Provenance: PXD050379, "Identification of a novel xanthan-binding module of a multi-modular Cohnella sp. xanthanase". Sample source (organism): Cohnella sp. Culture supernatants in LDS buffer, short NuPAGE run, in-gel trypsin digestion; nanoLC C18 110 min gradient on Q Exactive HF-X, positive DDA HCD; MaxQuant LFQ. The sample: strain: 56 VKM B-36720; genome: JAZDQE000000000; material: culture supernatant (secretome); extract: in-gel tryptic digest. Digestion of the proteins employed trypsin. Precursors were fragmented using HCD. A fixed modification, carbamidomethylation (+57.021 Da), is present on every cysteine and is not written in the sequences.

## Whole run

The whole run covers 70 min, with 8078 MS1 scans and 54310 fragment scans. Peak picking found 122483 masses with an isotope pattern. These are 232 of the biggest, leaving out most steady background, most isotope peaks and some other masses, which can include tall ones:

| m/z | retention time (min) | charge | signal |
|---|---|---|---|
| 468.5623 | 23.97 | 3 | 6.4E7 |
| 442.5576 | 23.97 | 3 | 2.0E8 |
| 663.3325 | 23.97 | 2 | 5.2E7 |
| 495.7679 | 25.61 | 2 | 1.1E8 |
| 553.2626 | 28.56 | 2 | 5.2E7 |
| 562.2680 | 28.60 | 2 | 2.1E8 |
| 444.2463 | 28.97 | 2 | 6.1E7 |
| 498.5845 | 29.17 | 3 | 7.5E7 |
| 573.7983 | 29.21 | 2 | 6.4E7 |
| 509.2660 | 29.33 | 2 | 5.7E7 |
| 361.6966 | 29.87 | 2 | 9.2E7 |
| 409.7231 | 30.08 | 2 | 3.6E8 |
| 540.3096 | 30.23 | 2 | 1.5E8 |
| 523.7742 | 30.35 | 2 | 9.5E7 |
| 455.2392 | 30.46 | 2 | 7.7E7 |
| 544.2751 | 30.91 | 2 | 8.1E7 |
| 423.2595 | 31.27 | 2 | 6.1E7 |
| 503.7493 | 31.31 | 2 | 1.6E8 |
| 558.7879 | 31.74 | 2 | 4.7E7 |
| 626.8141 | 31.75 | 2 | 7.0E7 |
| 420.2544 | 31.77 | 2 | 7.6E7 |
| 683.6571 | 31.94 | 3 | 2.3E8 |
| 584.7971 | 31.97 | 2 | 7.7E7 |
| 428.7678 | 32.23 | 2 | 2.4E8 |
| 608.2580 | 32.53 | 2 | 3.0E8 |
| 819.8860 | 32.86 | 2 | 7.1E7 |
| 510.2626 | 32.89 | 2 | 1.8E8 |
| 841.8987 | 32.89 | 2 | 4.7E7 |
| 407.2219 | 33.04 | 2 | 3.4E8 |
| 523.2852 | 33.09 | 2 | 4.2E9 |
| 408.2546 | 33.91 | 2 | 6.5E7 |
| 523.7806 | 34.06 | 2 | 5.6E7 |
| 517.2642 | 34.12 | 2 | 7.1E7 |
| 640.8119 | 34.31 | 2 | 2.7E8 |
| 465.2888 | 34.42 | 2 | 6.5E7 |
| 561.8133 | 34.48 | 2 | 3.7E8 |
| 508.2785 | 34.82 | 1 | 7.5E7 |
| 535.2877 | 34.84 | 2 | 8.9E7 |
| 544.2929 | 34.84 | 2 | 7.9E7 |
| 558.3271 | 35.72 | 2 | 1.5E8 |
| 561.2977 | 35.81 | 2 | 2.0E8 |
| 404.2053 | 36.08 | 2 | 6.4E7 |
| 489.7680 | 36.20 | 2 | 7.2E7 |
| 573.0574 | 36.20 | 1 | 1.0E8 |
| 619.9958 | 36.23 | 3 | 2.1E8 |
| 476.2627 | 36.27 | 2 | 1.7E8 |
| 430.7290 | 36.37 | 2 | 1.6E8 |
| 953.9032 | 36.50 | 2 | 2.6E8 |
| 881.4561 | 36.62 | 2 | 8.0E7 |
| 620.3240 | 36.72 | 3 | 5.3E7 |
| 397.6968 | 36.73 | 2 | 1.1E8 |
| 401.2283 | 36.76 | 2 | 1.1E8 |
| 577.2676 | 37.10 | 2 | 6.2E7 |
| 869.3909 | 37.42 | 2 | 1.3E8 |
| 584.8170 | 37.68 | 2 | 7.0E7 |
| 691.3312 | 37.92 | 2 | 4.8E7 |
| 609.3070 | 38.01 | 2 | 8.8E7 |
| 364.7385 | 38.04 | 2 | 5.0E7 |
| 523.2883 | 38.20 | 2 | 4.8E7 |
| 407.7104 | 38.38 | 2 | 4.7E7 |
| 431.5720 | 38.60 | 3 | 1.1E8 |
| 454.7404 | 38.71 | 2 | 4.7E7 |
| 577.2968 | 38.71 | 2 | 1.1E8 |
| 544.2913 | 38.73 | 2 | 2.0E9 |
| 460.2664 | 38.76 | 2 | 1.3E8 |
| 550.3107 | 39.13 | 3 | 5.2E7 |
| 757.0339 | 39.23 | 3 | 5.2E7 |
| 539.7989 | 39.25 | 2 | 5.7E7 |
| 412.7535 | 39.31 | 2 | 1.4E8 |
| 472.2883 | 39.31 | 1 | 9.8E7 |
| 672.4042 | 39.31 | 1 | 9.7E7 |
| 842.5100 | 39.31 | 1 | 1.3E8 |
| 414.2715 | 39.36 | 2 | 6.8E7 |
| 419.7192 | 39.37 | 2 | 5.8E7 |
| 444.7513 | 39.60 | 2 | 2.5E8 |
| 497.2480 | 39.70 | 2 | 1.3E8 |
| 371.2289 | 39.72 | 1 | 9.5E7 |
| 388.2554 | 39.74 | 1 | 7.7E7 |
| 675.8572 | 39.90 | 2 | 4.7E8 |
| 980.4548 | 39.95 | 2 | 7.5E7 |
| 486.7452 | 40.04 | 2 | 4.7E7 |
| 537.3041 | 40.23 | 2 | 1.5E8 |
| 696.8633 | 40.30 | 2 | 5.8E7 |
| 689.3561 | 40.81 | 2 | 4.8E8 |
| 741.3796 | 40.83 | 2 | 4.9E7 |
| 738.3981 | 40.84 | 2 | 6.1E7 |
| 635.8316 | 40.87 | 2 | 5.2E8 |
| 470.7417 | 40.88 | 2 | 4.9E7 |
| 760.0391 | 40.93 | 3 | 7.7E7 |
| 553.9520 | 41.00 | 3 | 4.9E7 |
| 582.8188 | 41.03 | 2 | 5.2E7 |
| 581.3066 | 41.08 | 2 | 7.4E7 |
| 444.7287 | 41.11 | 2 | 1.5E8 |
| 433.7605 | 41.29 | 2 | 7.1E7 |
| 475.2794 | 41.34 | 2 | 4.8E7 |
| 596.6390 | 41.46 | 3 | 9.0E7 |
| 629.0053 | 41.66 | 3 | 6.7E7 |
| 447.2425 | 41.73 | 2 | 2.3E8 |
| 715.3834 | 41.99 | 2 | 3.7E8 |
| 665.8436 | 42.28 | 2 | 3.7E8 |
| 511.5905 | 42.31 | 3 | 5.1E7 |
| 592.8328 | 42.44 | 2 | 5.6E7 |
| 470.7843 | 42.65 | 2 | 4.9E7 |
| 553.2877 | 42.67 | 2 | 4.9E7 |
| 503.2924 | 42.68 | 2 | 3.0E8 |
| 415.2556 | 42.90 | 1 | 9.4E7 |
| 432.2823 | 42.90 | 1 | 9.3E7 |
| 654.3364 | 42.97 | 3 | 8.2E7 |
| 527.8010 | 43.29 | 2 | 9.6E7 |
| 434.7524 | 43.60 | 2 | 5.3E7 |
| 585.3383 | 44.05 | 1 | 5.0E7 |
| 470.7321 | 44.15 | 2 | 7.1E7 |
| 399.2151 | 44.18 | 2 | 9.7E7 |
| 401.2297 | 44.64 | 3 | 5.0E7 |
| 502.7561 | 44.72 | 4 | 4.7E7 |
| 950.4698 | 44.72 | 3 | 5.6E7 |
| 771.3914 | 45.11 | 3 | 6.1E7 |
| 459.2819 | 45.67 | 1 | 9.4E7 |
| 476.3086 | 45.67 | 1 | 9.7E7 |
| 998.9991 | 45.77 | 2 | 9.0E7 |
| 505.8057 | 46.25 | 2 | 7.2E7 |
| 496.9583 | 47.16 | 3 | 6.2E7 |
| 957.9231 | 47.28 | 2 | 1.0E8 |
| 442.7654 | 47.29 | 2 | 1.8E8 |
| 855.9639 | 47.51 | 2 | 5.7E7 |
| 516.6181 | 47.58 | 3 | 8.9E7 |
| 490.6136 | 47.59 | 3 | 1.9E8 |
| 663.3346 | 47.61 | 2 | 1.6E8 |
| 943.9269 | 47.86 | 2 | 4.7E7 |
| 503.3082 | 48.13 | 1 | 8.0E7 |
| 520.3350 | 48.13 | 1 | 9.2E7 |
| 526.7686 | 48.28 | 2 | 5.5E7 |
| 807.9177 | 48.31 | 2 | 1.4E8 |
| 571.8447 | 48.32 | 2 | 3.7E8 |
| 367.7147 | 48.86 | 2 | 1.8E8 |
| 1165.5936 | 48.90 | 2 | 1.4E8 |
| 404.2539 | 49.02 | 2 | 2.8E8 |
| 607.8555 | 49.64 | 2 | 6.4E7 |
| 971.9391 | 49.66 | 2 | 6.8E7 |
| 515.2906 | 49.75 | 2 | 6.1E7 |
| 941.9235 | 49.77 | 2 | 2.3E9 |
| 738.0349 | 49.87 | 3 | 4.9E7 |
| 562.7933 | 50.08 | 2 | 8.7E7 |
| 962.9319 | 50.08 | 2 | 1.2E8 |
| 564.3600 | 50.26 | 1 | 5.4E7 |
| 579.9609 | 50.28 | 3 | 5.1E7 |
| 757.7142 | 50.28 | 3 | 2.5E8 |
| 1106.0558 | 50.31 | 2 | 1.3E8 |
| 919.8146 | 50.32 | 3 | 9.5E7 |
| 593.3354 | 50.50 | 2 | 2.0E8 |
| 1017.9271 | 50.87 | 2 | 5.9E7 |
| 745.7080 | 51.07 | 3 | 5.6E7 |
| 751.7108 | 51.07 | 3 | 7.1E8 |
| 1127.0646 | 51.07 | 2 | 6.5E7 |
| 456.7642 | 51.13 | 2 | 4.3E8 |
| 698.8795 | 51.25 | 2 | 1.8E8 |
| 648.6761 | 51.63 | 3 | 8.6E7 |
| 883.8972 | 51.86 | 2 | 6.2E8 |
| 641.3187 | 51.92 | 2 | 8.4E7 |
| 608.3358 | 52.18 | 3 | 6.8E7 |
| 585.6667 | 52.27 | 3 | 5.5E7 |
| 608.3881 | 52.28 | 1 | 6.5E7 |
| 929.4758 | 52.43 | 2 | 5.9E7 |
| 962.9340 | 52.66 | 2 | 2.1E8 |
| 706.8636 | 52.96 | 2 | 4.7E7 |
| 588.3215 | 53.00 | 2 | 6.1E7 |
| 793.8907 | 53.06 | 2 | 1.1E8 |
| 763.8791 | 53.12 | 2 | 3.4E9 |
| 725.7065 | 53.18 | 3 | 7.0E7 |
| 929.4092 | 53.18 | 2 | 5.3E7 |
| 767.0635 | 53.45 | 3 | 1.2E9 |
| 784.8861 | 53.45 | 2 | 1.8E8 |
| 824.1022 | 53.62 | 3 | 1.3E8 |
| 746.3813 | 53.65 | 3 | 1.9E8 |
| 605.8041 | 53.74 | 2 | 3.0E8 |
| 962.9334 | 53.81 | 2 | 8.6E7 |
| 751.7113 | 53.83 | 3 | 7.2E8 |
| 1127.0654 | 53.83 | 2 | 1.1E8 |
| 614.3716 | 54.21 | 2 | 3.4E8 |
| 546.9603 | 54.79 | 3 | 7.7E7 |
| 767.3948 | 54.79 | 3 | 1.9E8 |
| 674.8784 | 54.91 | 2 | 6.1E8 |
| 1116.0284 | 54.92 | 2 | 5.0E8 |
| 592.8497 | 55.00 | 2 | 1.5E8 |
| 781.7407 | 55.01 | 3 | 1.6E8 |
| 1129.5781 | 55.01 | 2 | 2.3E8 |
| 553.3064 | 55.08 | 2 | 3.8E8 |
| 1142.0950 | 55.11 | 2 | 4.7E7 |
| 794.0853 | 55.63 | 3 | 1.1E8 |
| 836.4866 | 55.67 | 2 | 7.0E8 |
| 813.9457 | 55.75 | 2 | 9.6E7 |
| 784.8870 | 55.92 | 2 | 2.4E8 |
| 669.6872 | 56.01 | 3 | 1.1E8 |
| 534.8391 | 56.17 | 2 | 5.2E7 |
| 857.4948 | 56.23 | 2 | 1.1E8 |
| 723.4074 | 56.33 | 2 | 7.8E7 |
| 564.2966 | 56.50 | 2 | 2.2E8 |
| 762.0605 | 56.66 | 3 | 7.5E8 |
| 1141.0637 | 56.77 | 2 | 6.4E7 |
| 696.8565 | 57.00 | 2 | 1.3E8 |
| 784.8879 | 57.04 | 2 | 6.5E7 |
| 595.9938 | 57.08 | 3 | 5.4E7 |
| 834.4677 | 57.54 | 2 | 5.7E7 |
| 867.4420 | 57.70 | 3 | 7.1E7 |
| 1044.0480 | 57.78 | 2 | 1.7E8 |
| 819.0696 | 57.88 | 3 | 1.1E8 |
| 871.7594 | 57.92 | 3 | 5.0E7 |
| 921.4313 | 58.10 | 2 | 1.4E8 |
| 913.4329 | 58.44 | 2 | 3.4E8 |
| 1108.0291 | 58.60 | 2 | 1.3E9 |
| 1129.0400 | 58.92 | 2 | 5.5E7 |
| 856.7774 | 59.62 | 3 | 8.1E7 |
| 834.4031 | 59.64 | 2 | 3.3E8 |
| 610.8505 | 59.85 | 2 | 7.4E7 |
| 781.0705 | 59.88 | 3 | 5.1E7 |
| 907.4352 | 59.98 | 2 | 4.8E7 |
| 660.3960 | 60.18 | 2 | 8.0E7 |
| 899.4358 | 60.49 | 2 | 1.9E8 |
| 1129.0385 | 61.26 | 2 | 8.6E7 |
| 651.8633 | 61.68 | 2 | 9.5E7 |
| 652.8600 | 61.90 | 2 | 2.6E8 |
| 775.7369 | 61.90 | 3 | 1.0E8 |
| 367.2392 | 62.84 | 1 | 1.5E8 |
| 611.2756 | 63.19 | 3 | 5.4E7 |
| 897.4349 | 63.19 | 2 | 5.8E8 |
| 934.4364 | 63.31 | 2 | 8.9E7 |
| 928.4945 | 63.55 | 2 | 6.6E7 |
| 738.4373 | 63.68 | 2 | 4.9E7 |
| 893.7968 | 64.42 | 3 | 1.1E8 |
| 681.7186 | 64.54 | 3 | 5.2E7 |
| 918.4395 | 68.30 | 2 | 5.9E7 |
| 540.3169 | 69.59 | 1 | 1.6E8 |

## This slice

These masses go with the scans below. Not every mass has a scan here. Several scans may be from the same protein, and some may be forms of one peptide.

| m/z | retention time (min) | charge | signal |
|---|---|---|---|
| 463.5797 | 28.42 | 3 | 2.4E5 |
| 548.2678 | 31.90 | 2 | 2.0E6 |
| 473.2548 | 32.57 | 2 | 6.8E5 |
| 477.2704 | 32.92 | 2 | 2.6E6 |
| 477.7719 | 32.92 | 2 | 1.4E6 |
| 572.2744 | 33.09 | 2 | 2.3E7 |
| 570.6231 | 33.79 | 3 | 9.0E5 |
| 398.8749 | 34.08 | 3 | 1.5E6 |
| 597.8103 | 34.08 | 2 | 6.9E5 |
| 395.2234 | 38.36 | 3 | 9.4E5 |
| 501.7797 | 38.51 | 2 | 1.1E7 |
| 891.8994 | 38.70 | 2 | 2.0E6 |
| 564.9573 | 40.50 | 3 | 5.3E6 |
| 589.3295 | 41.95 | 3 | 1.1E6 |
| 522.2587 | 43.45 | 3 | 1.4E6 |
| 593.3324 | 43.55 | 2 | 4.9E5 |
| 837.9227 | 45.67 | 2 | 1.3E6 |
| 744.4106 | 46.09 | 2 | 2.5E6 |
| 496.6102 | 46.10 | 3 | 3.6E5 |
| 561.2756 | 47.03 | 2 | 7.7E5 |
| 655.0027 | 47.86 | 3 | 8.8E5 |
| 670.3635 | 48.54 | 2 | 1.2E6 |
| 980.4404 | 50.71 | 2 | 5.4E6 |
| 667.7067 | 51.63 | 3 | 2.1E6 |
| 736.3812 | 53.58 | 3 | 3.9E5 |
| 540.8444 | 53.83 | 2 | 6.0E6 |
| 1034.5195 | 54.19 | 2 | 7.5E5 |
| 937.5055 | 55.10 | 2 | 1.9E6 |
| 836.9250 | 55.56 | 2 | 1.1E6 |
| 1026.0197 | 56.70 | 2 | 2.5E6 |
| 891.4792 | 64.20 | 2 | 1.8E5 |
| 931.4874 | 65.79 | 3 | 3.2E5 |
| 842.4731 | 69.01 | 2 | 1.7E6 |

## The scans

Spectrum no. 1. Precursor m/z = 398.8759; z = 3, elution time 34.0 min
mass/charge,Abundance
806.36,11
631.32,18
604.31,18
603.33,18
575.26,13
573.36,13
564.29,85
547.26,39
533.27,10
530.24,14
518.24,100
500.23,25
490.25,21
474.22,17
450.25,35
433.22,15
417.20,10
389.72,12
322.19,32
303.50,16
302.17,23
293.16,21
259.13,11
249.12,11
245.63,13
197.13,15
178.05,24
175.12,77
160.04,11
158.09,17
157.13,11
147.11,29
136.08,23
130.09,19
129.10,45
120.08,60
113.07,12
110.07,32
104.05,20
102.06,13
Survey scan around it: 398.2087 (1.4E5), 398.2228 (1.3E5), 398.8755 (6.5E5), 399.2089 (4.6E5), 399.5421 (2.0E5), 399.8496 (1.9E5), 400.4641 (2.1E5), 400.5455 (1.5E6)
Assignments:
175.12: y1
322.19: y2
450.25: y3
564.29: y4
389.72: y6^2
417.20: b3
518.24: b4
631.32: b5
158.09: y1-NH3
433.22: y3-NH3
547.26: y4-NH3
500.23: b4-H2O
490.25: a4
603.33: a5
102.06: E immonium
104.05: M immonium
120.08: F immonium
Proposed peptide: MRETINQFR
Estimated confidence: 0.99
Source protein: Toxic anion resistance protein (KB449_22275, A0ABT6TN04, Cohnella hashimotonis)

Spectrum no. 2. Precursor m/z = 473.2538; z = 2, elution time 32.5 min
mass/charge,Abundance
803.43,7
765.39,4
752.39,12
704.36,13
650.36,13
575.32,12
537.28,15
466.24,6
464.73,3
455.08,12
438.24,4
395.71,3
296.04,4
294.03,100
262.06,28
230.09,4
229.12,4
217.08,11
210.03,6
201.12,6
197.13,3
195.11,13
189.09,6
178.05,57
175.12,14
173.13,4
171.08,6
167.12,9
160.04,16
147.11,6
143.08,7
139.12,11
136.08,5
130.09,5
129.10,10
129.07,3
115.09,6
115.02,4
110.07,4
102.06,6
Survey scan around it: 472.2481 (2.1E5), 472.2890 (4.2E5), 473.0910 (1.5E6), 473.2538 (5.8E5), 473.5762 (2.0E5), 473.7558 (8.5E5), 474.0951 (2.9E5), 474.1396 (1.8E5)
Assignments:
175.12: y1
575.32: y5
704.36: y6
803.43: y7
143.08: b2
115.09: a2
102.06: E immonium
Proposed peptide: AAVESEIAR
Estimated confidence: 0.90
Source protein: DUF2634 domain-containing protein (KB449_26415, A0ABT6TNT5, Cohnella hashimotonis)

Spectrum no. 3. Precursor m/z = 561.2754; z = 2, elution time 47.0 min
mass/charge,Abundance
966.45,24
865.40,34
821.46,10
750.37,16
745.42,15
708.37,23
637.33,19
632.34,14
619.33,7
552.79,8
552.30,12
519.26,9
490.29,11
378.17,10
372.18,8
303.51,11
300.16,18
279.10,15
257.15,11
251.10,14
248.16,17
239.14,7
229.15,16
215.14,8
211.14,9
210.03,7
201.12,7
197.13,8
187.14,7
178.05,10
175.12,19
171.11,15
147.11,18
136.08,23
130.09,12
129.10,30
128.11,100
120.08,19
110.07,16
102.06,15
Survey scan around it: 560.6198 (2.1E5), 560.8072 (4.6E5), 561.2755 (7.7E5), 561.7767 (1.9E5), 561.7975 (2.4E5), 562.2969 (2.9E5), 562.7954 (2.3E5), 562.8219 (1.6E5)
Assignments:
147.11: y1
248.16: y2
490.29: y4
619.33: y5
750.37: y6
865.40: y7
966.45: y8
257.15: b2
372.18: b3
129.10: y1-H2O
130.09: y1-NH3
239.14: b2-H2O
128.11: a1
229.15: a2
102.06: E immonium
Proposed peptide: [+42.0106]-LTDMELETK
Estimated confidence: 0.85
Source protein: PspA/IM30 family protein (KB449_21310, A0ABT6TKY6, Cohnella hashimotonis)

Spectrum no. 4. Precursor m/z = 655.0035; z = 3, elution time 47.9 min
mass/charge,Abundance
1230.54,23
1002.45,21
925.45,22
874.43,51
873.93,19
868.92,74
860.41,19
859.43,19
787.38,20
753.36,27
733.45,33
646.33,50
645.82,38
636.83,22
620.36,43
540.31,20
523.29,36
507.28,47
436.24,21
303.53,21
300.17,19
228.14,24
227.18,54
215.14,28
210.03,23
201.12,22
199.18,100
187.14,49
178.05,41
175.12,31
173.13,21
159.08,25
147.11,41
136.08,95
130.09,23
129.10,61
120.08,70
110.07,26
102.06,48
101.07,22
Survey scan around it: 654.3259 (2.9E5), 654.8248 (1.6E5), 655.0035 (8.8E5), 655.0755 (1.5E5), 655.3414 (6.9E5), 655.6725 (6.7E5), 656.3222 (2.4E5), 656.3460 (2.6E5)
Assignments:
147.11: y1
436.24: y4
507.28: y5
620.36: y6
733.45: y7
787.38: y15^2
868.92: y16^2
925.45: y17^2
227.18: b2
1002.45: b9
1230.54: b11
129.10: y1-H2O
130.09: y1-NH3
860.41: y16-NH3^2
199.18: a2
159.08: int(AS)
102.06: E immonium
110.07: H immonium
136.08: Y immonium
Proposed peptide: LLYSSHGDEPMLIASTTK
Estimated confidence: 0.99
Source protein: D-alanyl-D-alanine carboxypeptidase family protein (KB449_10710, A0ABT6TF20, Cohnella hashimotonis)

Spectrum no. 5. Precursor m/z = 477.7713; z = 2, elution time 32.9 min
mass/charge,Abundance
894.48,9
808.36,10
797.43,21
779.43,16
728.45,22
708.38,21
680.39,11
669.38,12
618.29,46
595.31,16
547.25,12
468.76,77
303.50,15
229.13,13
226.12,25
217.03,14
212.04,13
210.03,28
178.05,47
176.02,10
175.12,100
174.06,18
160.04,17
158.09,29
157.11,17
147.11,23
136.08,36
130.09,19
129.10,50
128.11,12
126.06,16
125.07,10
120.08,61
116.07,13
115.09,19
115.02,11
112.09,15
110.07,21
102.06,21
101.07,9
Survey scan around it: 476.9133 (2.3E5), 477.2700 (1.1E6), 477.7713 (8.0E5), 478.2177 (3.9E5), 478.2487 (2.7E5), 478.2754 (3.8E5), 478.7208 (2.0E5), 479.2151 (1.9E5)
Assignments:
175.12: y1
669.38: y5
797.43: y6
595.31: b4
708.38: b5
779.43: b6
157.11: y1-H2O
158.09: y1-NH3
229.13: y2-NH3
680.39: a5
468.76: precursor-NH3^2
101.07: Q immonium
112.09: R-NH3 immonium
120.08: F immonium
136.08: Y immonium
Proposed peptide: RQFYIAR via the M+1 peak
Estimated confidence: 0.99
Source protein: PspA/IM30 family protein (KB449_21310, A0ABT6TKY6, Cohnella hashimotonis)

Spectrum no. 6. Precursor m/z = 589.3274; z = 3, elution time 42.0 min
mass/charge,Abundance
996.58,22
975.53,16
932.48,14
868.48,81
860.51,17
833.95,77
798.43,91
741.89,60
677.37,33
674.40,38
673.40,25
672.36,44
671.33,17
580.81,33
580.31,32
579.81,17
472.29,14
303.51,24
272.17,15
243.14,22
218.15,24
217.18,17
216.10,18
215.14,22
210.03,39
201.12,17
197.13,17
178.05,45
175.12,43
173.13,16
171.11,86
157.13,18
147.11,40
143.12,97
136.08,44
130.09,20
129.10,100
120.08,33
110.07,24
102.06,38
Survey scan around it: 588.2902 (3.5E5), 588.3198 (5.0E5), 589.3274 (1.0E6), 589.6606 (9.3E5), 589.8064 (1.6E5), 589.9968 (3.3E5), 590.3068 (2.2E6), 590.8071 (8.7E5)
Assignments:
147.11: y1
218.15: y2
672.36: y6
868.48: y8
996.58: y9
677.37: y12^2
741.89: y13^2
798.43: y14^2
833.95: y15^2
171.11: b2
671.33: b6
129.10: y1-H2O
130.09: y1-NH3
201.12: y2-NH3
143.12: a2
197.13: int(PV)
215.14: int(IE-CO)
243.14: int(IE)
102.06: E immonium
Proposed peptide: VAIEEEVKPVPEEVAK
Estimated confidence: 0.99
Source protein: Toxic anion resistance protein (KB449_22275, A0ABT6TN04, Cohnella hashimotonis)

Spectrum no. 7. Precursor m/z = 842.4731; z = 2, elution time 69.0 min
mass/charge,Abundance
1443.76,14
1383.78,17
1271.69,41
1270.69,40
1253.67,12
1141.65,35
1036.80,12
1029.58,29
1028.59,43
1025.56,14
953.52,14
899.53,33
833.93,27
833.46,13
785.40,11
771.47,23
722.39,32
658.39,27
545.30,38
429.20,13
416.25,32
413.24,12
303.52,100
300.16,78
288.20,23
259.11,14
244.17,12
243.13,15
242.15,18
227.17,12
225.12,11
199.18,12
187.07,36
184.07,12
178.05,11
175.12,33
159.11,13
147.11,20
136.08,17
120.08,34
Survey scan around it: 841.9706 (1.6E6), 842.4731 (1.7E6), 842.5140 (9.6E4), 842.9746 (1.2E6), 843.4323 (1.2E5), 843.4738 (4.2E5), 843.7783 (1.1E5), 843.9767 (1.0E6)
Assignments:
175.12: y1
288.20: y2
545.30: y4
658.39: y5
771.47: y6
899.53: y7
1028.59: y8
1141.65: y9
1270.69: y10
1383.78: y11
187.07: b2
300.16: b3
413.24: b4
1025.56: b9
1253.67: y10-NH3
833.46: precursor-NH3^2
199.18: int(LL-CO)
225.12: int(EL-H2O)
227.17: int(LL)
242.15: int(QL)
243.13: int(EL)
1271.69: y10 iso1
Proposed peptide: GELLELEQLLQELR via the M+1 peak
Estimated confidence: 0.99
Source protein: PspA/IM30 family protein (KB449_21310, A0ABT6TKY6, Cohnella hashimotonis)

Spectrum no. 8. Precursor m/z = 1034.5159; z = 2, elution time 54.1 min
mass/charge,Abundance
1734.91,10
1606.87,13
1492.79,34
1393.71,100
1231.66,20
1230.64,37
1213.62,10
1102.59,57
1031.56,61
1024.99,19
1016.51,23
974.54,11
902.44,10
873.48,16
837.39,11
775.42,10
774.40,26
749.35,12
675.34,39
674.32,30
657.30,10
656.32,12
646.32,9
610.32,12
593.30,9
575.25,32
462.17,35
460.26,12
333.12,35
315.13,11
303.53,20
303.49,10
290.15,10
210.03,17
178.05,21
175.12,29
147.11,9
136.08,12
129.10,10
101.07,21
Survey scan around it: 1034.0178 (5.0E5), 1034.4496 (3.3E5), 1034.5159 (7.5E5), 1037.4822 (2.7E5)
Assignments:
175.12: y1
290.15: y2
460.26: y4
675.34: y6
774.40: y7
873.48: y8
974.54: y9
1031.56: y10
1102.59: y11
1230.64: y12
1393.71: y13
1492.79: y14
1734.91: y16
333.12: b3
462.17: b4
575.25: b5
674.32: b6
837.39: b7
1213.62: y12-NH3
610.32: b6-CH4SO
656.32: b6-H2O
657.30: b6-NH3
646.32: a6
1024.99: precursor-H2O^2
315.13: int(GQE)
101.07: Q immonium
136.08: Y immonium
Proposed peptide: M[+15.9949]GQELVYQAGTVVSQAVDR via the M+1 peak
Estimated confidence: 0.99
Source protein: PspA/IM30 family protein (KB449_21310, A0ABT6TKY6, Cohnella hashimotonis)

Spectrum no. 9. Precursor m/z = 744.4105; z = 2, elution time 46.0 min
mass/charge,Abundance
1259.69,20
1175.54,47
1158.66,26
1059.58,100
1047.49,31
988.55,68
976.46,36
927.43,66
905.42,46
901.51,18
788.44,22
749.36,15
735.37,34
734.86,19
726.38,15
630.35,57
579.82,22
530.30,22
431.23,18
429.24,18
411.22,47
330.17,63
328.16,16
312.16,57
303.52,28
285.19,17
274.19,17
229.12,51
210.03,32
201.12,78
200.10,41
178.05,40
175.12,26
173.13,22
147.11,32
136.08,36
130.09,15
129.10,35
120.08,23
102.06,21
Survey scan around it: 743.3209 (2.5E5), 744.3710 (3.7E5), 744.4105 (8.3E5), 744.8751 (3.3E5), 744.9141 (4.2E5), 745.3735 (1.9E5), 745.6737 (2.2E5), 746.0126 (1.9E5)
Assignments:
147.11: y1
988.55: y8
1059.58: y9
530.30: y9^2
1158.66: y10
579.82: y10^2
1259.69: y11
630.35: y11^2
229.12: b2
330.17: b3
429.24: b4
129.10: y1-H2O
130.09: y1-NH3
312.16: b3-H2O
411.22: b4-H2O
201.12: a2
102.06: E immonium
Proposed peptide: DITVATLNDRLEK
Estimated confidence: 0.90
Source protein: Phage shock protein A (PspA) family protein (DFP98_12337, A0A3D9IRP1, Cohnella phaseoli)

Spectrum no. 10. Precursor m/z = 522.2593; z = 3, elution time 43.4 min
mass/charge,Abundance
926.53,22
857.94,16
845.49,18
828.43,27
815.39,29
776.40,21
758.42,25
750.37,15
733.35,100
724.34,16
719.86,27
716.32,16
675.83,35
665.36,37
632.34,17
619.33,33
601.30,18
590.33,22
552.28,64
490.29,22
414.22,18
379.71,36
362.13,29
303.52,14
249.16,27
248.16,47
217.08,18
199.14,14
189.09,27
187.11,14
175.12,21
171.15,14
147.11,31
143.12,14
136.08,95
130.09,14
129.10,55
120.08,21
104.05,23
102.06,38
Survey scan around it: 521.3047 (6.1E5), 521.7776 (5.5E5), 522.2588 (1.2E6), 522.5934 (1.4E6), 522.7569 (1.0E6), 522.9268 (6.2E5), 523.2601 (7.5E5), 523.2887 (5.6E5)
Compared with scan 3, this peptide measures about 443.22 Da heavier. Recurring here: that scan's y1, y2, y4, y5 and y6. Shifted by that mass: that scan's b3 to 815.39 (b7 here).
Assignments:
147.11: y1
248.16: y2
490.29: y4
619.33: y5
750.37: y6
675.83: y11^2
733.35: y12^2
815.39: b7
129.10: y1-H2O
130.09: y1-NH3
724.34: y12-H2O^2
187.11: a2
102.06: E immonium
104.05: M immonium
Proposed peptide: VDDRLTDMELETK
Estimated confidence: 0.99
Source protein: PspA/IM30 family protein (KB449_21310, A0ABT6TKY6, Cohnella hashimotonis)

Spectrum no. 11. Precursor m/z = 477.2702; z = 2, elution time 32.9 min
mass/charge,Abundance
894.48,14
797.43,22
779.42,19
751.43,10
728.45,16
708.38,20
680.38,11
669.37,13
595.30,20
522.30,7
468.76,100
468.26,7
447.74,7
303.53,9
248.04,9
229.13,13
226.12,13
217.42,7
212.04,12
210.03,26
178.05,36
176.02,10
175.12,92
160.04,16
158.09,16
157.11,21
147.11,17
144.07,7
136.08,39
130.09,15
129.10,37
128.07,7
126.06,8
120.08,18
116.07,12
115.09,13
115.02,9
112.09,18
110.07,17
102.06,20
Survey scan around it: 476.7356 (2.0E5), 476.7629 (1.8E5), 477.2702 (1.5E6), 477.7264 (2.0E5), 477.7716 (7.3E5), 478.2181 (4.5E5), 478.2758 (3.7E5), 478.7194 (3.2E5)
Assignments:
175.12: y1
522.30: y4
669.37: y5
797.43: y6
595.30: b4
708.38: b5
779.42: b6
157.11: y1-H2O
158.09: y1-NH3
229.13: y2-NH3
751.43: a6
468.76: precursor-NH3^2
112.09: R-NH3 immonium
120.08: F immonium
136.08: Y immonium
Proposed peptide: RQFYIAR
Estimated confidence: 0.99
Source protein: PspA/IM30 family protein (KB449_21310, A0ABT6TKY6, Cohnella hashimotonis)

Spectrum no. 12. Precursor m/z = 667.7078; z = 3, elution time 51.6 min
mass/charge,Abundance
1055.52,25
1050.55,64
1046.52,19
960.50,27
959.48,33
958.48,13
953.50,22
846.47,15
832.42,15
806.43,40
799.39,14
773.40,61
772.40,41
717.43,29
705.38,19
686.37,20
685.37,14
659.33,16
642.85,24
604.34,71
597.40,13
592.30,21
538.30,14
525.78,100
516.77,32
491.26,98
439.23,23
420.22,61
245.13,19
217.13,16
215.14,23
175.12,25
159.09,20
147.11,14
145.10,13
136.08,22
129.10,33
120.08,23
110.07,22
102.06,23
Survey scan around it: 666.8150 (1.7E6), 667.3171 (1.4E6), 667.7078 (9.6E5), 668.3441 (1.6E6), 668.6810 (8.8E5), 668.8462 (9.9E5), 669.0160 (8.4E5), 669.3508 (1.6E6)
Assignments:
175.12: y1
420.22: y4
491.26: y5
604.34: y6
717.43: y7
846.47: y8
597.40: b5
642.85: b11^2
102.06: E immonium
Proposed peptide: KIELLNQTTNELIAGTSR
Estimated confidence: 0.90
Source protein: Toxic anion resistance protein (KB449_22275, A0ABT6TN04, Cohnella hashimotonis)
Probable co-eluting peptide: EGTSWSFVTYR, charge 2, m/z 666.82; its peaks: y3 439.23, y4 538.30, y5 685.37, y6 772.40, y7 958.48

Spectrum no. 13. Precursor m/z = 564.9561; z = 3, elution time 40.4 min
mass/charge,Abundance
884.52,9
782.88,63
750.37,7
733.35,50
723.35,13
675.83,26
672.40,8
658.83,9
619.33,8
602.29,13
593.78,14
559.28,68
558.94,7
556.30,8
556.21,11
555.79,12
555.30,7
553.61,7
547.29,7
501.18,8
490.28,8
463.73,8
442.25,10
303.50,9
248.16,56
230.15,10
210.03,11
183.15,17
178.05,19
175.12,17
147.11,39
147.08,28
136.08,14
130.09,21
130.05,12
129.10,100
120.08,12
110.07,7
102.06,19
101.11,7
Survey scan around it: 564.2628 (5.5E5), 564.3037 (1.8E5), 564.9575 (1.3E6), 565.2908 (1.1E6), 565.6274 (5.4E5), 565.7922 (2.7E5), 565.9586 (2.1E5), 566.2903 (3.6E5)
Against scan 10, this peptide measures about 128.09 Da heavier. The peaks in common include that scan's y1, y2, y4, y5, y6, y11^2 and y12^2.
Assignments:
147.11: y1
248.16: y2
490.28: y4
619.33: y5
750.37: y6
675.83: y11^2
733.35: y12^2
782.88: y13^2
602.29: b10^2
658.83: b11^2
723.35: b12^2
129.10: y1-H2O
130.09: y1-NH3
230.15: y2-H2O
463.73: b8-NH3^2
593.78: b10-NH3^2
101.11: a1
559.28: precursor-NH3^3
102.06: E immonium
Proposed peptide: KVDDRLTDMELETK
Estimated confidence: 0.99
Source protein: PspA/IM30 family protein (KB449_21310, A0ABT6TKY6, Cohnella hashimotonis)

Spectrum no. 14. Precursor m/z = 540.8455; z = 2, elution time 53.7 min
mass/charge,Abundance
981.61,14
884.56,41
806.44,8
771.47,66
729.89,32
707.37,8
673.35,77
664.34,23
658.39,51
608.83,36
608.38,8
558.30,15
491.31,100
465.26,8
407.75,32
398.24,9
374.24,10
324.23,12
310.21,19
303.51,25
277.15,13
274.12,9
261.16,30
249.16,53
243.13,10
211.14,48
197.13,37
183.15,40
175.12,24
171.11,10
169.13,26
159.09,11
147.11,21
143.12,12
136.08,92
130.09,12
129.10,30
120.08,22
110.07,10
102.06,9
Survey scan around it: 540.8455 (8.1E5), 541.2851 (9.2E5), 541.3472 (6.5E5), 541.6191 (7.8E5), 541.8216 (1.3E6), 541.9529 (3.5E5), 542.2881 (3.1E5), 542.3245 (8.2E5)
Assignments:
147.11: y1
261.16: y2
374.24: y3
658.39: y6
771.47: y7
884.56: y8
981.61: y9
491.31: y9^2
197.13: b2
310.21: b3
129.10: y1-H2O
130.09: y1-NH3
169.13: a2
324.23: int(PLI)
398.24: int(LIGN)
608.38: int(PLIGNI)
Proposed peptide: VPLIGNIINK
Estimated confidence: 0.99
Source protein: Type II secretion system protein (KB449_05070, A0ABT6TDA9, Cohnella hashimotonis)

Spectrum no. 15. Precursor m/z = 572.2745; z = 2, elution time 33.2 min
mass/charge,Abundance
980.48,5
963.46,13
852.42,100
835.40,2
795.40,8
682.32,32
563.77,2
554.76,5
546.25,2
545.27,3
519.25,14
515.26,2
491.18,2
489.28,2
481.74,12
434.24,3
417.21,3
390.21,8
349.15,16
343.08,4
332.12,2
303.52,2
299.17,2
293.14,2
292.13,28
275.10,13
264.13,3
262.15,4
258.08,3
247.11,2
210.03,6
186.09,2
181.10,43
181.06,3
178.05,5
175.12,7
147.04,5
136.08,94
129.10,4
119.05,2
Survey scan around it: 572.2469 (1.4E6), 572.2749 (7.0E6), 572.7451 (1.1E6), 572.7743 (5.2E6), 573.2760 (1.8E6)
Assignments:
175.12: y1
262.15: y2
390.21: y3
519.25: y4
682.32: y5
795.40: y6
852.42: y7
980.48: y8
292.13: b2
349.15: b3
835.40: y7-NH3
963.46: y8-NH3
481.74: y8-H2O^2
275.10: b2-NH3
332.12: b3-NH3
264.13: a2
186.09: int(QG)
299.17: int(QGL)
136.08: Y immonium
Proposed peptide: YQGLYEQSR
Estimated confidence: 0.99
Source protein: PspA/IM30 family protein (KB449_21310, A0ABT6TKY6, Cohnella hashimotonis)

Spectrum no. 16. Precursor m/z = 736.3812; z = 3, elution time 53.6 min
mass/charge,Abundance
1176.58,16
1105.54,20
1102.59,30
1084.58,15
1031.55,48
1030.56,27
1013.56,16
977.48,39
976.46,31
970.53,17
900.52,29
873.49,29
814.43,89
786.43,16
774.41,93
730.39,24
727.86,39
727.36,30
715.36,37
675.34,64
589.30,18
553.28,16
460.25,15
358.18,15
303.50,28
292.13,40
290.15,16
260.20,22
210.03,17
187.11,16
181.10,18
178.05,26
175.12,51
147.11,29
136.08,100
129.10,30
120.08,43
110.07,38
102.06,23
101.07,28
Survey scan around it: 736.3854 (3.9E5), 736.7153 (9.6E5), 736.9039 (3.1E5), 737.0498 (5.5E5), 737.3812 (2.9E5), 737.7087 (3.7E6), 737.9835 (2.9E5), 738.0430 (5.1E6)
Assignments:
175.12: y1
290.15: y2
460.25: y4
675.34: y6
774.41: y7
1031.55: y10
1102.59: y11
715.36: b6
358.18: b6^2
814.43: b7
977.48: b8
1105.54: b9
553.28: b9^2
1176.58: b10
1084.58: y11-H2O
786.43: a7
187.11: int(VS)
292.13: int(YQ)
101.07: Q immonium
102.06: E immonium
136.08: Y immonium
Proposed peptide: RMGQELVYQAGTVVSQAVDR
Estimated confidence: 0.99
Source protein: PspA/IM30 family protein (KB449_21310, A0ABT6TKY6, Cohnella hashimotonis)

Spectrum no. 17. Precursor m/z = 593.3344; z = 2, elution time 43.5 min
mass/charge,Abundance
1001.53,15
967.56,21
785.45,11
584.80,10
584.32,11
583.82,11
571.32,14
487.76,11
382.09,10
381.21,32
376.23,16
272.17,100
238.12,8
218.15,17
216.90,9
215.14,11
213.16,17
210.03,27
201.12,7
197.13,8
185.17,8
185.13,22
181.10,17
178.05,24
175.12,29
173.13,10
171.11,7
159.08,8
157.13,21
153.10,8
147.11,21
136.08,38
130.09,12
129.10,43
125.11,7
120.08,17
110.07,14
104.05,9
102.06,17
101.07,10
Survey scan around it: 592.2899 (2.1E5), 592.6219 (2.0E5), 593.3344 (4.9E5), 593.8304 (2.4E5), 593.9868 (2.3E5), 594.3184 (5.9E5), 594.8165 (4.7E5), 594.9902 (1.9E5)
Assignments:
175.12: y1
272.17: y2
571.32: y5
785.45: y7
1001.53: y9
185.13: b2
157.13: a2
584.32: precursor-H2O^2
102.06: E immonium
Proposed peptide: IASETLLADPR
Estimated confidence: 0.90
Source protein: DUF2634 domain-containing protein (KB449_26415, A0ABT6TNT5, Cohnella hashimotonis)

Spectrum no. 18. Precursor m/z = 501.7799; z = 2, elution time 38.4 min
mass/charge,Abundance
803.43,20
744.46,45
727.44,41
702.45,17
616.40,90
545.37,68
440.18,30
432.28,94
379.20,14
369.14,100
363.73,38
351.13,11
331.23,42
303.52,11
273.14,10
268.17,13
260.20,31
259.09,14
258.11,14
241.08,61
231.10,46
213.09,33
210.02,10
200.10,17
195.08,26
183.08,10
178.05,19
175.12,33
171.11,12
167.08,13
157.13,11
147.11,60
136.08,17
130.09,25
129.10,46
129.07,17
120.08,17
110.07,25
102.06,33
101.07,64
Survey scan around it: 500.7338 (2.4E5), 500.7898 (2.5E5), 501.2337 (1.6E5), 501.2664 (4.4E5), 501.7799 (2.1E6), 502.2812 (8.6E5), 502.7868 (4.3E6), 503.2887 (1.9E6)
Assignments:
147.11: y1
260.20: y2
331.23: y3
432.28: y4
545.37: y5
616.40: y6
744.46: y7
259.09: b2
129.10: y1-H2O
130.09: y1-NH3
727.44: y7-NH3
363.73: y7-H2O^2
241.08: b2-H2O
369.14: b3-H2O
440.18: b4-H2O
102.06: a1
231.10: a2
200.10: int(QA)
258.11: int(EQ)
101.07: Q immonium
Proposed peptide: EEQALTALK
Estimated confidence: 0.99
Source protein: PspA/IM30 family protein (KB449_21310, A0ABT6TKY6, Cohnella hashimotonis)

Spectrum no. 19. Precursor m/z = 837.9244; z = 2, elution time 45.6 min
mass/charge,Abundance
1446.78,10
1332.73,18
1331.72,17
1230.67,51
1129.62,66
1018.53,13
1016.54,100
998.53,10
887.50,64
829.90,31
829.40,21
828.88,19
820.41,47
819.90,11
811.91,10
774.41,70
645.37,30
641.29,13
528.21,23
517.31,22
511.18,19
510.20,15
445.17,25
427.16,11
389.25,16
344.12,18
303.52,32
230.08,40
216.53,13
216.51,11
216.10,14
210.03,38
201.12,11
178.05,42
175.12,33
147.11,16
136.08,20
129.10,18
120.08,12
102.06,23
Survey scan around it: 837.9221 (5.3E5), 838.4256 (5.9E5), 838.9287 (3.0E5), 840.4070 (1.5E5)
Assignments:
175.12: y1
389.25: y3
517.31: y4
645.37: y5
774.41: y6
887.50: y7
1016.54: y8
1129.62: y9
1230.67: y10
1331.72: y11
230.08: b2
344.12: b3
445.17: b4
998.53: y8-H2O
427.16: b4-H2O
528.21: b5-H2O
641.29: b6-H2O
829.40: precursor-NH3^2
216.10: int(NT)
102.06: E immonium
829.90: precursor-NH3^2 iso1
1332.73: y11 iso1
Proposed peptide: NDNTTLEIEQQTLR
Estimated confidence: 0.85
Alternative assignments: NDNTTLELEQQTLR (0.15)
Mass alone cannot separate the I and L versions.
Source protein: Toxic anion resistance protein (KB449_22275, A0ABT6TN04, Cohnella hashimotonis)

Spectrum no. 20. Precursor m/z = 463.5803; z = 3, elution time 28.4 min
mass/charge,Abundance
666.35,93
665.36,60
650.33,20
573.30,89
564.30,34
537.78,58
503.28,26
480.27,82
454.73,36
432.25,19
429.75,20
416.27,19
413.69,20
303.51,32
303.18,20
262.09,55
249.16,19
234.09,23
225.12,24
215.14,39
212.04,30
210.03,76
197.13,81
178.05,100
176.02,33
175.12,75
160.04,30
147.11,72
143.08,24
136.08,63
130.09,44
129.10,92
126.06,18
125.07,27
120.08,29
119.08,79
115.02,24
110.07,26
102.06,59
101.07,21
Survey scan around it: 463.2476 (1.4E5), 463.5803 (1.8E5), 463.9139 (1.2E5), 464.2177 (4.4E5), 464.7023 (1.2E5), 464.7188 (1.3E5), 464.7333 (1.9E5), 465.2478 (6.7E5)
Assignments:
175.12: y1
303.18: y2
416.27: y3
429.75: y7^2
480.27: y8^2
537.78: y9^2
573.30: y10^2
564.30: y10-H2O^2
225.12: b2-H2O
102.06: a1
215.14: a2
101.07: Q immonium
Proposed peptide: ELADTGEKQIQR via the M+1 peak
Estimated confidence: 0.99
Source protein: Toxic anion resistance protein (KB449_22275, A0ABT6TN04, Cohnella hashimotonis)

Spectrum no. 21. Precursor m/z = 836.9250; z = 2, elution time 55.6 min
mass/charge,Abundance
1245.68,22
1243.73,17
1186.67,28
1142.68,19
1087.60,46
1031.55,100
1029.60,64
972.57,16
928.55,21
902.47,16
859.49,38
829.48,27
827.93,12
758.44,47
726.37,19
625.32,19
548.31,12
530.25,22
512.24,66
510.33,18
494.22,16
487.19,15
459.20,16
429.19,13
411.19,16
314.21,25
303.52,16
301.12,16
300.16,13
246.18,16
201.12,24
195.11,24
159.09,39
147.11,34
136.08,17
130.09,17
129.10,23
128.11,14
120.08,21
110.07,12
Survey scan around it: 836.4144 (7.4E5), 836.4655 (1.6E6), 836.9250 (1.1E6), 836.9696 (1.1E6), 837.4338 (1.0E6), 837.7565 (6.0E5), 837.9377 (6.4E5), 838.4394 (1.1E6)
Assignments:
147.11: y1
548.31: y5
758.44: y7
859.49: y8
972.57: y9
1087.60: y10
1186.67: y11
487.19: b5
129.10: y1-H2O
130.09: y1-NH3
459.20: a5
827.93: precursor-H2O^2
301.12: int(GDGA)
159.09: W immonium
Proposed peptide: WGDGAVDITPLSSLNK
Estimated confidence: 0.90
Source protein: NH(3)-dependent NAD(+) synthetase (nadE, A0ABT6TN84, Cohnella hashimotonis)

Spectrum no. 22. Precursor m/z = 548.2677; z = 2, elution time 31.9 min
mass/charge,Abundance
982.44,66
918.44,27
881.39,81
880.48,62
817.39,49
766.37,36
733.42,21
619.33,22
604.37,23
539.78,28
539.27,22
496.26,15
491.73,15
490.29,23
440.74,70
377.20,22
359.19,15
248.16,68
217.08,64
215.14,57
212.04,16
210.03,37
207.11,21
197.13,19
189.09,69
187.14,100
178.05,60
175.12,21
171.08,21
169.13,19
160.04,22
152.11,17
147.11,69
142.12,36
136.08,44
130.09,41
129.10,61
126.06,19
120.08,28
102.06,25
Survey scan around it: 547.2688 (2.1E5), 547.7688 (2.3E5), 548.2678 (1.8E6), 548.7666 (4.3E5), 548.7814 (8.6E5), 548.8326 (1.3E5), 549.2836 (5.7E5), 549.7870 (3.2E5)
Relative to scan 3, this peptide measures about 26.02 Da lighter. Shared peaks include scan 3's y1, y2, y4 and y5.
Assignments:
147.11: y1
248.16: y2
377.20: y3
490.29: y4
619.33: y5
766.37: y6
881.39: y7
982.44: y8
491.73: y8^2
215.14: b2
129.10: y1-H2O
130.09: y1-NH3
359.19: y3-H2O
817.39: y7-CH4SO
918.44: y8-CH4SO
197.13: b2-H2O
187.14: a2
539.27: precursor-H2O^2
189.09: int(TD-CO)
217.08: int(TD)
102.06: E immonium
Proposed peptide: LTDM[+15.9949]ELETK
Estimated confidence: 0.99
Source protein: PspA/IM30 family protein (KB449_21310, A0ABT6TKY6, Cohnella hashimotonis)

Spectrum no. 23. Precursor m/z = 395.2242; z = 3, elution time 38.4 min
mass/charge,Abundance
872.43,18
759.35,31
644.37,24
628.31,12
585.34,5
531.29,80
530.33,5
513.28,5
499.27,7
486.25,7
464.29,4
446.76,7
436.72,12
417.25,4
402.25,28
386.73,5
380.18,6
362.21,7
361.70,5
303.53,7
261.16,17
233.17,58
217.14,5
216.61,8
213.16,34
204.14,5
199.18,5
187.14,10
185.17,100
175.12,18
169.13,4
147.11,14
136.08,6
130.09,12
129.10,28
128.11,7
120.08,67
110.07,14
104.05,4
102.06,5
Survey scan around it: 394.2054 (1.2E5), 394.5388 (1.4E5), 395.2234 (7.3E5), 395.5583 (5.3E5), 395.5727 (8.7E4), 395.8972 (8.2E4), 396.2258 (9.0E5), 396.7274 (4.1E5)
Assignments:
147.11: y1
261.16: y2
759.35: y6
380.18: y6^2
872.43: y7
436.72: y7^2
486.25: y8^2
213.16: b2
129.10: y1-H2O
130.09: y1-NH3
185.17: a2
104.05: M immonium
110.07: H immonium
Proposed peptide: IVVIM[+15.9949]DHVNK
Estimated confidence: 0.55
Alternative assignments: IVVIMDH[+15.9949]VNK (0.40)
The site of the modification is ambiguous.
Source protein: Probable succinyl-CoA:3-ketoacid coenzyme A transferase subunit B (DFP98_122119, A0A3D9ITX4, Cohnella phaseoli)

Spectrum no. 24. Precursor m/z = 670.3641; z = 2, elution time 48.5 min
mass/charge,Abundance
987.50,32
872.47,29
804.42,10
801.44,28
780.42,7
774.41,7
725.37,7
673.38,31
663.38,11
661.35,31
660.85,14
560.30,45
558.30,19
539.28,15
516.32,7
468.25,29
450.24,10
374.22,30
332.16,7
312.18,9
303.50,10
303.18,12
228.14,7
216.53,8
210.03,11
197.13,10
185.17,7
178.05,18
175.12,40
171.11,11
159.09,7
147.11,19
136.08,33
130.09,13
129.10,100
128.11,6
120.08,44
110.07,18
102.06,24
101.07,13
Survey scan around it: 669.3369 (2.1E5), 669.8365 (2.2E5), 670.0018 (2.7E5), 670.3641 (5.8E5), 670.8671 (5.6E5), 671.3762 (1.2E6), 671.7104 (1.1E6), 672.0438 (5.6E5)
Assignments:
175.12: y1
303.18: y2
374.22: y3
560.30: y4
673.38: y5
801.44: y6
872.47: y7
987.50: y8
558.30: y9^2
468.25: b4
539.28: b5
450.24: b4-H2O
197.13: a2
661.35: precursor-H2O^2
101.07: Q immonium
159.09: W immonium
Proposed peptide: [-17.0265]-QLKDAQLWAQR
Estimated confidence: 0.99
Source protein: PspA/IM30 family protein (KB449_21310, A0ABT6TKY6, Cohnella hashimotonis)

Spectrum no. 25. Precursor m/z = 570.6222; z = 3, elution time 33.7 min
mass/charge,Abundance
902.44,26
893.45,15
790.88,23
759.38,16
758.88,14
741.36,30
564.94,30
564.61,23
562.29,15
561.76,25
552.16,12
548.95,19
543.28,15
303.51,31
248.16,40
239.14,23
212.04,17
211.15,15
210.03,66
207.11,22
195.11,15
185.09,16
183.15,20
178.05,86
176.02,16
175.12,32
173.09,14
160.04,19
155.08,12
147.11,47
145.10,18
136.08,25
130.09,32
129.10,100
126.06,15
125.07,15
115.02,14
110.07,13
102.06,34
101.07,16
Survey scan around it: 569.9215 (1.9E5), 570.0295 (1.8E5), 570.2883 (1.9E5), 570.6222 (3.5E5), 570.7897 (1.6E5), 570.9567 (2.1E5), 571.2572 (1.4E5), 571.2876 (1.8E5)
Assignments:
147.11: y1
248.16: y2
741.36: y12^2
790.88: y13^2
129.10: y1-H2O
130.09: y1-NH3
758.88: y13-CH4SO^2
211.15: b2-NH3
548.95: precursor-CH4SO^3
564.61: precursor-NH3^3
102.06: E immonium
564.94: precursor-NH3^3 iso1
759.38: y13-CH4SO^2 iso1
Proposed peptide: KVDDRLTDM[+15.9949]ELETK via the M+1 peak
Estimated confidence: 0.85
Source protein: PspA/IM30 family protein (KB449_21310, A0ABT6TKY6, Cohnella hashimotonis)

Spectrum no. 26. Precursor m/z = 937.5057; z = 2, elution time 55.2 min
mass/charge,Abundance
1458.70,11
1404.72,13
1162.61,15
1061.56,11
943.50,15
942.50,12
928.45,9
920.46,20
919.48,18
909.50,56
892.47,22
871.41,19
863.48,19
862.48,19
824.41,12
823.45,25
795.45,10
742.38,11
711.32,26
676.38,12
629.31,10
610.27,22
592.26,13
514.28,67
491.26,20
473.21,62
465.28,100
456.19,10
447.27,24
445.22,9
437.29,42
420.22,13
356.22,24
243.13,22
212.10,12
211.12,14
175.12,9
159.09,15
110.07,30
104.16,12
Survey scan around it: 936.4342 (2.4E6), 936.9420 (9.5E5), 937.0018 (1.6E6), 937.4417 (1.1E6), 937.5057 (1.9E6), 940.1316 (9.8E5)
Assignments:
175.12: y1
420.22: y4
491.26: y5
1061.56: y10
1162.61: y11
1404.72: y13
243.13: b2
356.22: b3
942.50: y9-H2O
943.50: y9-H2O iso1
Proposed peptide: IELLNQTTNELIAGTSR via the M+1 peak
Estimated confidence: 0.98
Source protein: Toxic anion resistance protein (KB449_22275, A0ABT6TN04, Cohnella hashimotonis)

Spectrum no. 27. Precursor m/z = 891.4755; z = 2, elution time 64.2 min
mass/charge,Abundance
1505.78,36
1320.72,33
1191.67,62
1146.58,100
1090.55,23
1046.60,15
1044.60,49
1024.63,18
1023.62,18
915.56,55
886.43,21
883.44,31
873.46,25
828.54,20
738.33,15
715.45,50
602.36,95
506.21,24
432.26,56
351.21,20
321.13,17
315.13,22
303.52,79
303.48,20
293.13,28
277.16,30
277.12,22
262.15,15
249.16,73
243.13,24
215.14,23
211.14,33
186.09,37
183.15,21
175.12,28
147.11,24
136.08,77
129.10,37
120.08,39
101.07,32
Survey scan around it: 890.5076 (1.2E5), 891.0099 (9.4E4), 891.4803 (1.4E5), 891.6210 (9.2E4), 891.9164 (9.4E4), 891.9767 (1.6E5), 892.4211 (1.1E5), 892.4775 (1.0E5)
Assignments:
175.12: y1
262.15: y2
432.26: y4
602.36: y6
715.45: y7
828.54: y8
915.56: y9
1044.60: y10
1191.67: y11
1320.72: y12
1505.78: y14
277.16: b2
249.16: a2
186.09: int(GQ)
277.12: int(EF)
315.13: int(GQE)
101.07: Q immonium
120.08: F immonium
136.08: Y immonium
Proposed peptide: LYGQEFESLIGLGLSR
Estimated confidence: 0.99
Source protein: DUF2634 domain-containing protein (KB449_26415, A0ABT6TNT5, Cohnella hashimotonis)

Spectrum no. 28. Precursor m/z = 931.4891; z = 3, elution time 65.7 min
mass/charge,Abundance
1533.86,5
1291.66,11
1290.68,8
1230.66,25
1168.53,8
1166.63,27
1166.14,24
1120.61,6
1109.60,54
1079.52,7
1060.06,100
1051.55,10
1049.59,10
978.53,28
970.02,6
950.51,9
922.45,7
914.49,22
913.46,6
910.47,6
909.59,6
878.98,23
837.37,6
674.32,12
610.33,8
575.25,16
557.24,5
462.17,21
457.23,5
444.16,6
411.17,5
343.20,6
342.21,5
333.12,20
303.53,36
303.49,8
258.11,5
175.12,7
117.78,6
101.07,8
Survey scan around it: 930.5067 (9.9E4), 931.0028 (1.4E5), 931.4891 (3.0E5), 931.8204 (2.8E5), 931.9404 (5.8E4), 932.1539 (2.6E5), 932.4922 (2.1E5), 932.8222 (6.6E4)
Assignments:
878.98: y16^2
914.49: y17^2
978.53: y18^2
1060.06: y19^2
1109.60: y20^2
1166.14: y21^2
1230.66: y22^2
333.12: b3
462.17: b4
575.25: b5
674.32: b6
837.37: b7
970.02: y18-NH3^2
1051.55: y19-NH3^2
444.16: b4-H2O
557.24: b5-H2O
610.33: b6-CH4SO
258.11: int(QE)
342.21: int(ELV)
101.07: Q immonium
Proposed peptide: M[+15.9949]GQELVYQAGTVVSQAVDRELQNLK
Estimated confidence: 0.90
Source protein: PspA/IM30 family protein (KB449_21310, A0ABT6TKY6, Cohnella hashimotonis)

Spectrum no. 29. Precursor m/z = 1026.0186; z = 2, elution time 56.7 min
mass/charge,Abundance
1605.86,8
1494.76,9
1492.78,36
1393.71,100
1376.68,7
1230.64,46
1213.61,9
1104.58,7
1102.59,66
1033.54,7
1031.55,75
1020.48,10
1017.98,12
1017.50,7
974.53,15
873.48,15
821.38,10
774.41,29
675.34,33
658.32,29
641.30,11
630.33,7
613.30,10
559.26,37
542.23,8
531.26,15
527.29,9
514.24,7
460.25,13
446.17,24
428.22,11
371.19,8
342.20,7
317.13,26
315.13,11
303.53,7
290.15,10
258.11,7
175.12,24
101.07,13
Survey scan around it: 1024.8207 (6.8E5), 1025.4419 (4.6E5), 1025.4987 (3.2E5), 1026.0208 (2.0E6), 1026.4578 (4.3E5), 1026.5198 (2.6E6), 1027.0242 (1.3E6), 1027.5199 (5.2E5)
Compared with scan 16, the neutral mass is about 156.10 Da lighter. The peaks in common include that scan's y1, y2, y4, y6, y7, y10 and y11. Shifted by that mass: that scan's b6 to 559.26 (b5 here), b7 to 658.32 (b6 here), b8 to 821.38 (b7 here), b10 to 1020.48 (b9 here).
Assignments:
175.12: y1
290.15: y2
460.25: y4
675.34: y6
774.41: y7
873.48: y8
974.53: y9
1031.55: y10
1102.59: y11
1230.64: y12
1393.71: y13
1492.78: y14
1605.86: y15
317.13: b3
446.17: b4
559.26: b5
658.32: b6
821.38: b7
1020.48: b9
1213.61: y12-NH3
542.23: b5-NH3
641.30: b6-NH3
531.26: a5
1017.50: precursor-NH3^2
258.11: int(QE)
315.13: int(GQE)
342.20: int(ELV)
371.19: int(QEL)
428.22: int(GQEL)
101.07: Q immonium
Proposed peptide: MGQELVYQAGTVVSQAVDR
Estimated confidence: 0.99
Source protein: PspA/IM30 family protein (KB449_21310, A0ABT6TKY6, Cohnella hashimotonis)

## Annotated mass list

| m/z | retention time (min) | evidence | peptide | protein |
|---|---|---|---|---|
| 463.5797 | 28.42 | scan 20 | ELADTGEKQIQR via the M+1 peak | Toxic anion resistance protein (A0ABT6TN04) |
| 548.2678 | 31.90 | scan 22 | LTDM[+15.9949]ELETK | PspA/IM30 family protein (A0ABT6TKY6) |
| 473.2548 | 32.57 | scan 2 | AAVESEIAR | DUF2634 domain-containing protein (A0ABT6TNT5) |
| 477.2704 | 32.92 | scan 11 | RQFYIAR | PspA/IM30 family protein (A0ABT6TKY6) |
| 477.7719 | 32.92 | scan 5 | RQFYIAR via the M+1 peak | PspA/IM30 family protein (A0ABT6TKY6) |
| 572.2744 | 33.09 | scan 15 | YQGLYEQSR | PspA/IM30 family protein (A0ABT6TKY6) |
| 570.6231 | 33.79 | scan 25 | KVDDRLTDM[+15.9949]ELETK via the M+1 peak | PspA/IM30 family protein (A0ABT6TKY6) |
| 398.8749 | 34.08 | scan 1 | MRETINQFR | Toxic anion resistance protein (A0ABT6TN04) |
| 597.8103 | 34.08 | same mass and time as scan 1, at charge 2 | MRETINQFR | Toxic anion resistance protein (A0ABT6TN04) |
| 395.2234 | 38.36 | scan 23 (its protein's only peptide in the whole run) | IVVIM[+15.9949]DHVNK (site uncertain) | Probable succinyl-CoA:3-ketoacid coenzyme A transferase subunit B (A0A3D9ITX4) (rests on one peptide) |
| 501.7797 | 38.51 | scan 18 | EEQALTALK | PspA/IM30 family protein (A0ABT6TKY6) |
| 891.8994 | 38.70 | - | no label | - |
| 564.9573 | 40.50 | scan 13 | KVDDRLTDMELETK | PspA/IM30 family protein (A0ABT6TKY6) |
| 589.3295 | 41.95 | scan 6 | VAIEEEVKPVPEEVAK | Toxic anion resistance protein (A0ABT6TN04) |
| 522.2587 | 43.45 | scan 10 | VDDRLTDMELETK | PspA/IM30 family protein (A0ABT6TKY6) |
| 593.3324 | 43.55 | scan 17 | IASETLLADPR | DUF2634 domain-containing protein (A0ABT6TNT5) |
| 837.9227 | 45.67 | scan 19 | NDNTTLEIEQQTLR | Toxic anion resistance protein (A0ABT6TN04) |
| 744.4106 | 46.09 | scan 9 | DITVATLNDRLEK | Phage shock protein A (PspA) family protein (A0A3D9IRP1) |
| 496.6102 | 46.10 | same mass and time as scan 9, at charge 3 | DITVATLNDRLEK | Phage shock protein A (PspA) family protein (A0A3D9IRP1) |
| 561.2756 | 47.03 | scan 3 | [+42.0106]-LTDMELETK | PspA/IM30 family protein (A0ABT6TKY6) |
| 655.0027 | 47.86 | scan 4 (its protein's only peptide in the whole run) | LLYSSHGDEPMLIASTTK | D-alanyl-D-alanine carboxypeptidase family protein (A0ABT6TF20) (rests on one peptide) |
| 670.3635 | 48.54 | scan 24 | [-17.0265]-QLKDAQLWAQR | PspA/IM30 family protein (A0ABT6TKY6) |
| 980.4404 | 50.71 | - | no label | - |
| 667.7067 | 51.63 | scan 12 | KIELLNQTTNELIAGTSR | Toxic anion resistance protein (A0ABT6TN04) |
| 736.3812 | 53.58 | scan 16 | RMGQELVYQAGTVVSQAVDR | PspA/IM30 family protein (A0ABT6TKY6) |
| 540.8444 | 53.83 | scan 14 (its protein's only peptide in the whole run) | VPLIGNIINK | Type II secretion system protein (A0ABT6TDA9) (rests on one peptide) |
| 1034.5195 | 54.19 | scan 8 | M[+15.9949]GQELVYQAGTVVSQAVDR via the M+1 peak | PspA/IM30 family protein (A0ABT6TKY6) |
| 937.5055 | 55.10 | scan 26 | IELLNQTTNELIAGTSR via the M+1 peak | Toxic anion resistance protein (A0ABT6TN04) |
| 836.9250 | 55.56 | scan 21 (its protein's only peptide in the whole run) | WGDGAVDITPLSSLNK | nadE (rests on one peptide) |
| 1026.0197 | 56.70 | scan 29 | MGQELVYQAGTVVSQAVDR | PspA/IM30 family protein (A0ABT6TKY6) |
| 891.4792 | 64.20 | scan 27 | LYGQEFESLIGLGLSR | DUF2634 domain-containing protein (A0ABT6TNT5) |
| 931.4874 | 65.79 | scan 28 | M[+15.9949]GQELVYQAGTVVSQAVDRELQNLK | PspA/IM30 family protein (A0ABT6TKY6) |
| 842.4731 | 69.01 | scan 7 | GELLELEQLLQELR via the M+1 peak | PspA/IM30 family protein (A0ABT6TKY6) |

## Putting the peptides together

- Scans 1, 6, 12, 19, 20 and 26: 6 peptides of Toxic anion resistance protein (KB449_22275, A0ABT6TN04, Cohnella hashimotonis). These scans cover residues 15-30, 159-172, 285-302 and 350-370 of its 379 residues.
- Scans 2, 17 and 27: 3 peptides of DUF2634 domain-containing protein (KB449_26415, A0ABT6TNT5, Cohnella hashimotonis). These scans cover residues 77-112 of its 151 residues.
- Scans 3, 5, 7, 8, 10, 11, 13, 15, 16, 18, 22, 24, 25, 28 and 29: 11 peptides of PspA/IM30 family protein (KB449_21310, A0ABT6TKY6, Cohnella hashimotonis). These scans cover residues 60-70, 72-80, 104-126, 136-142, 169-182 and 189-214 of its 221 residues.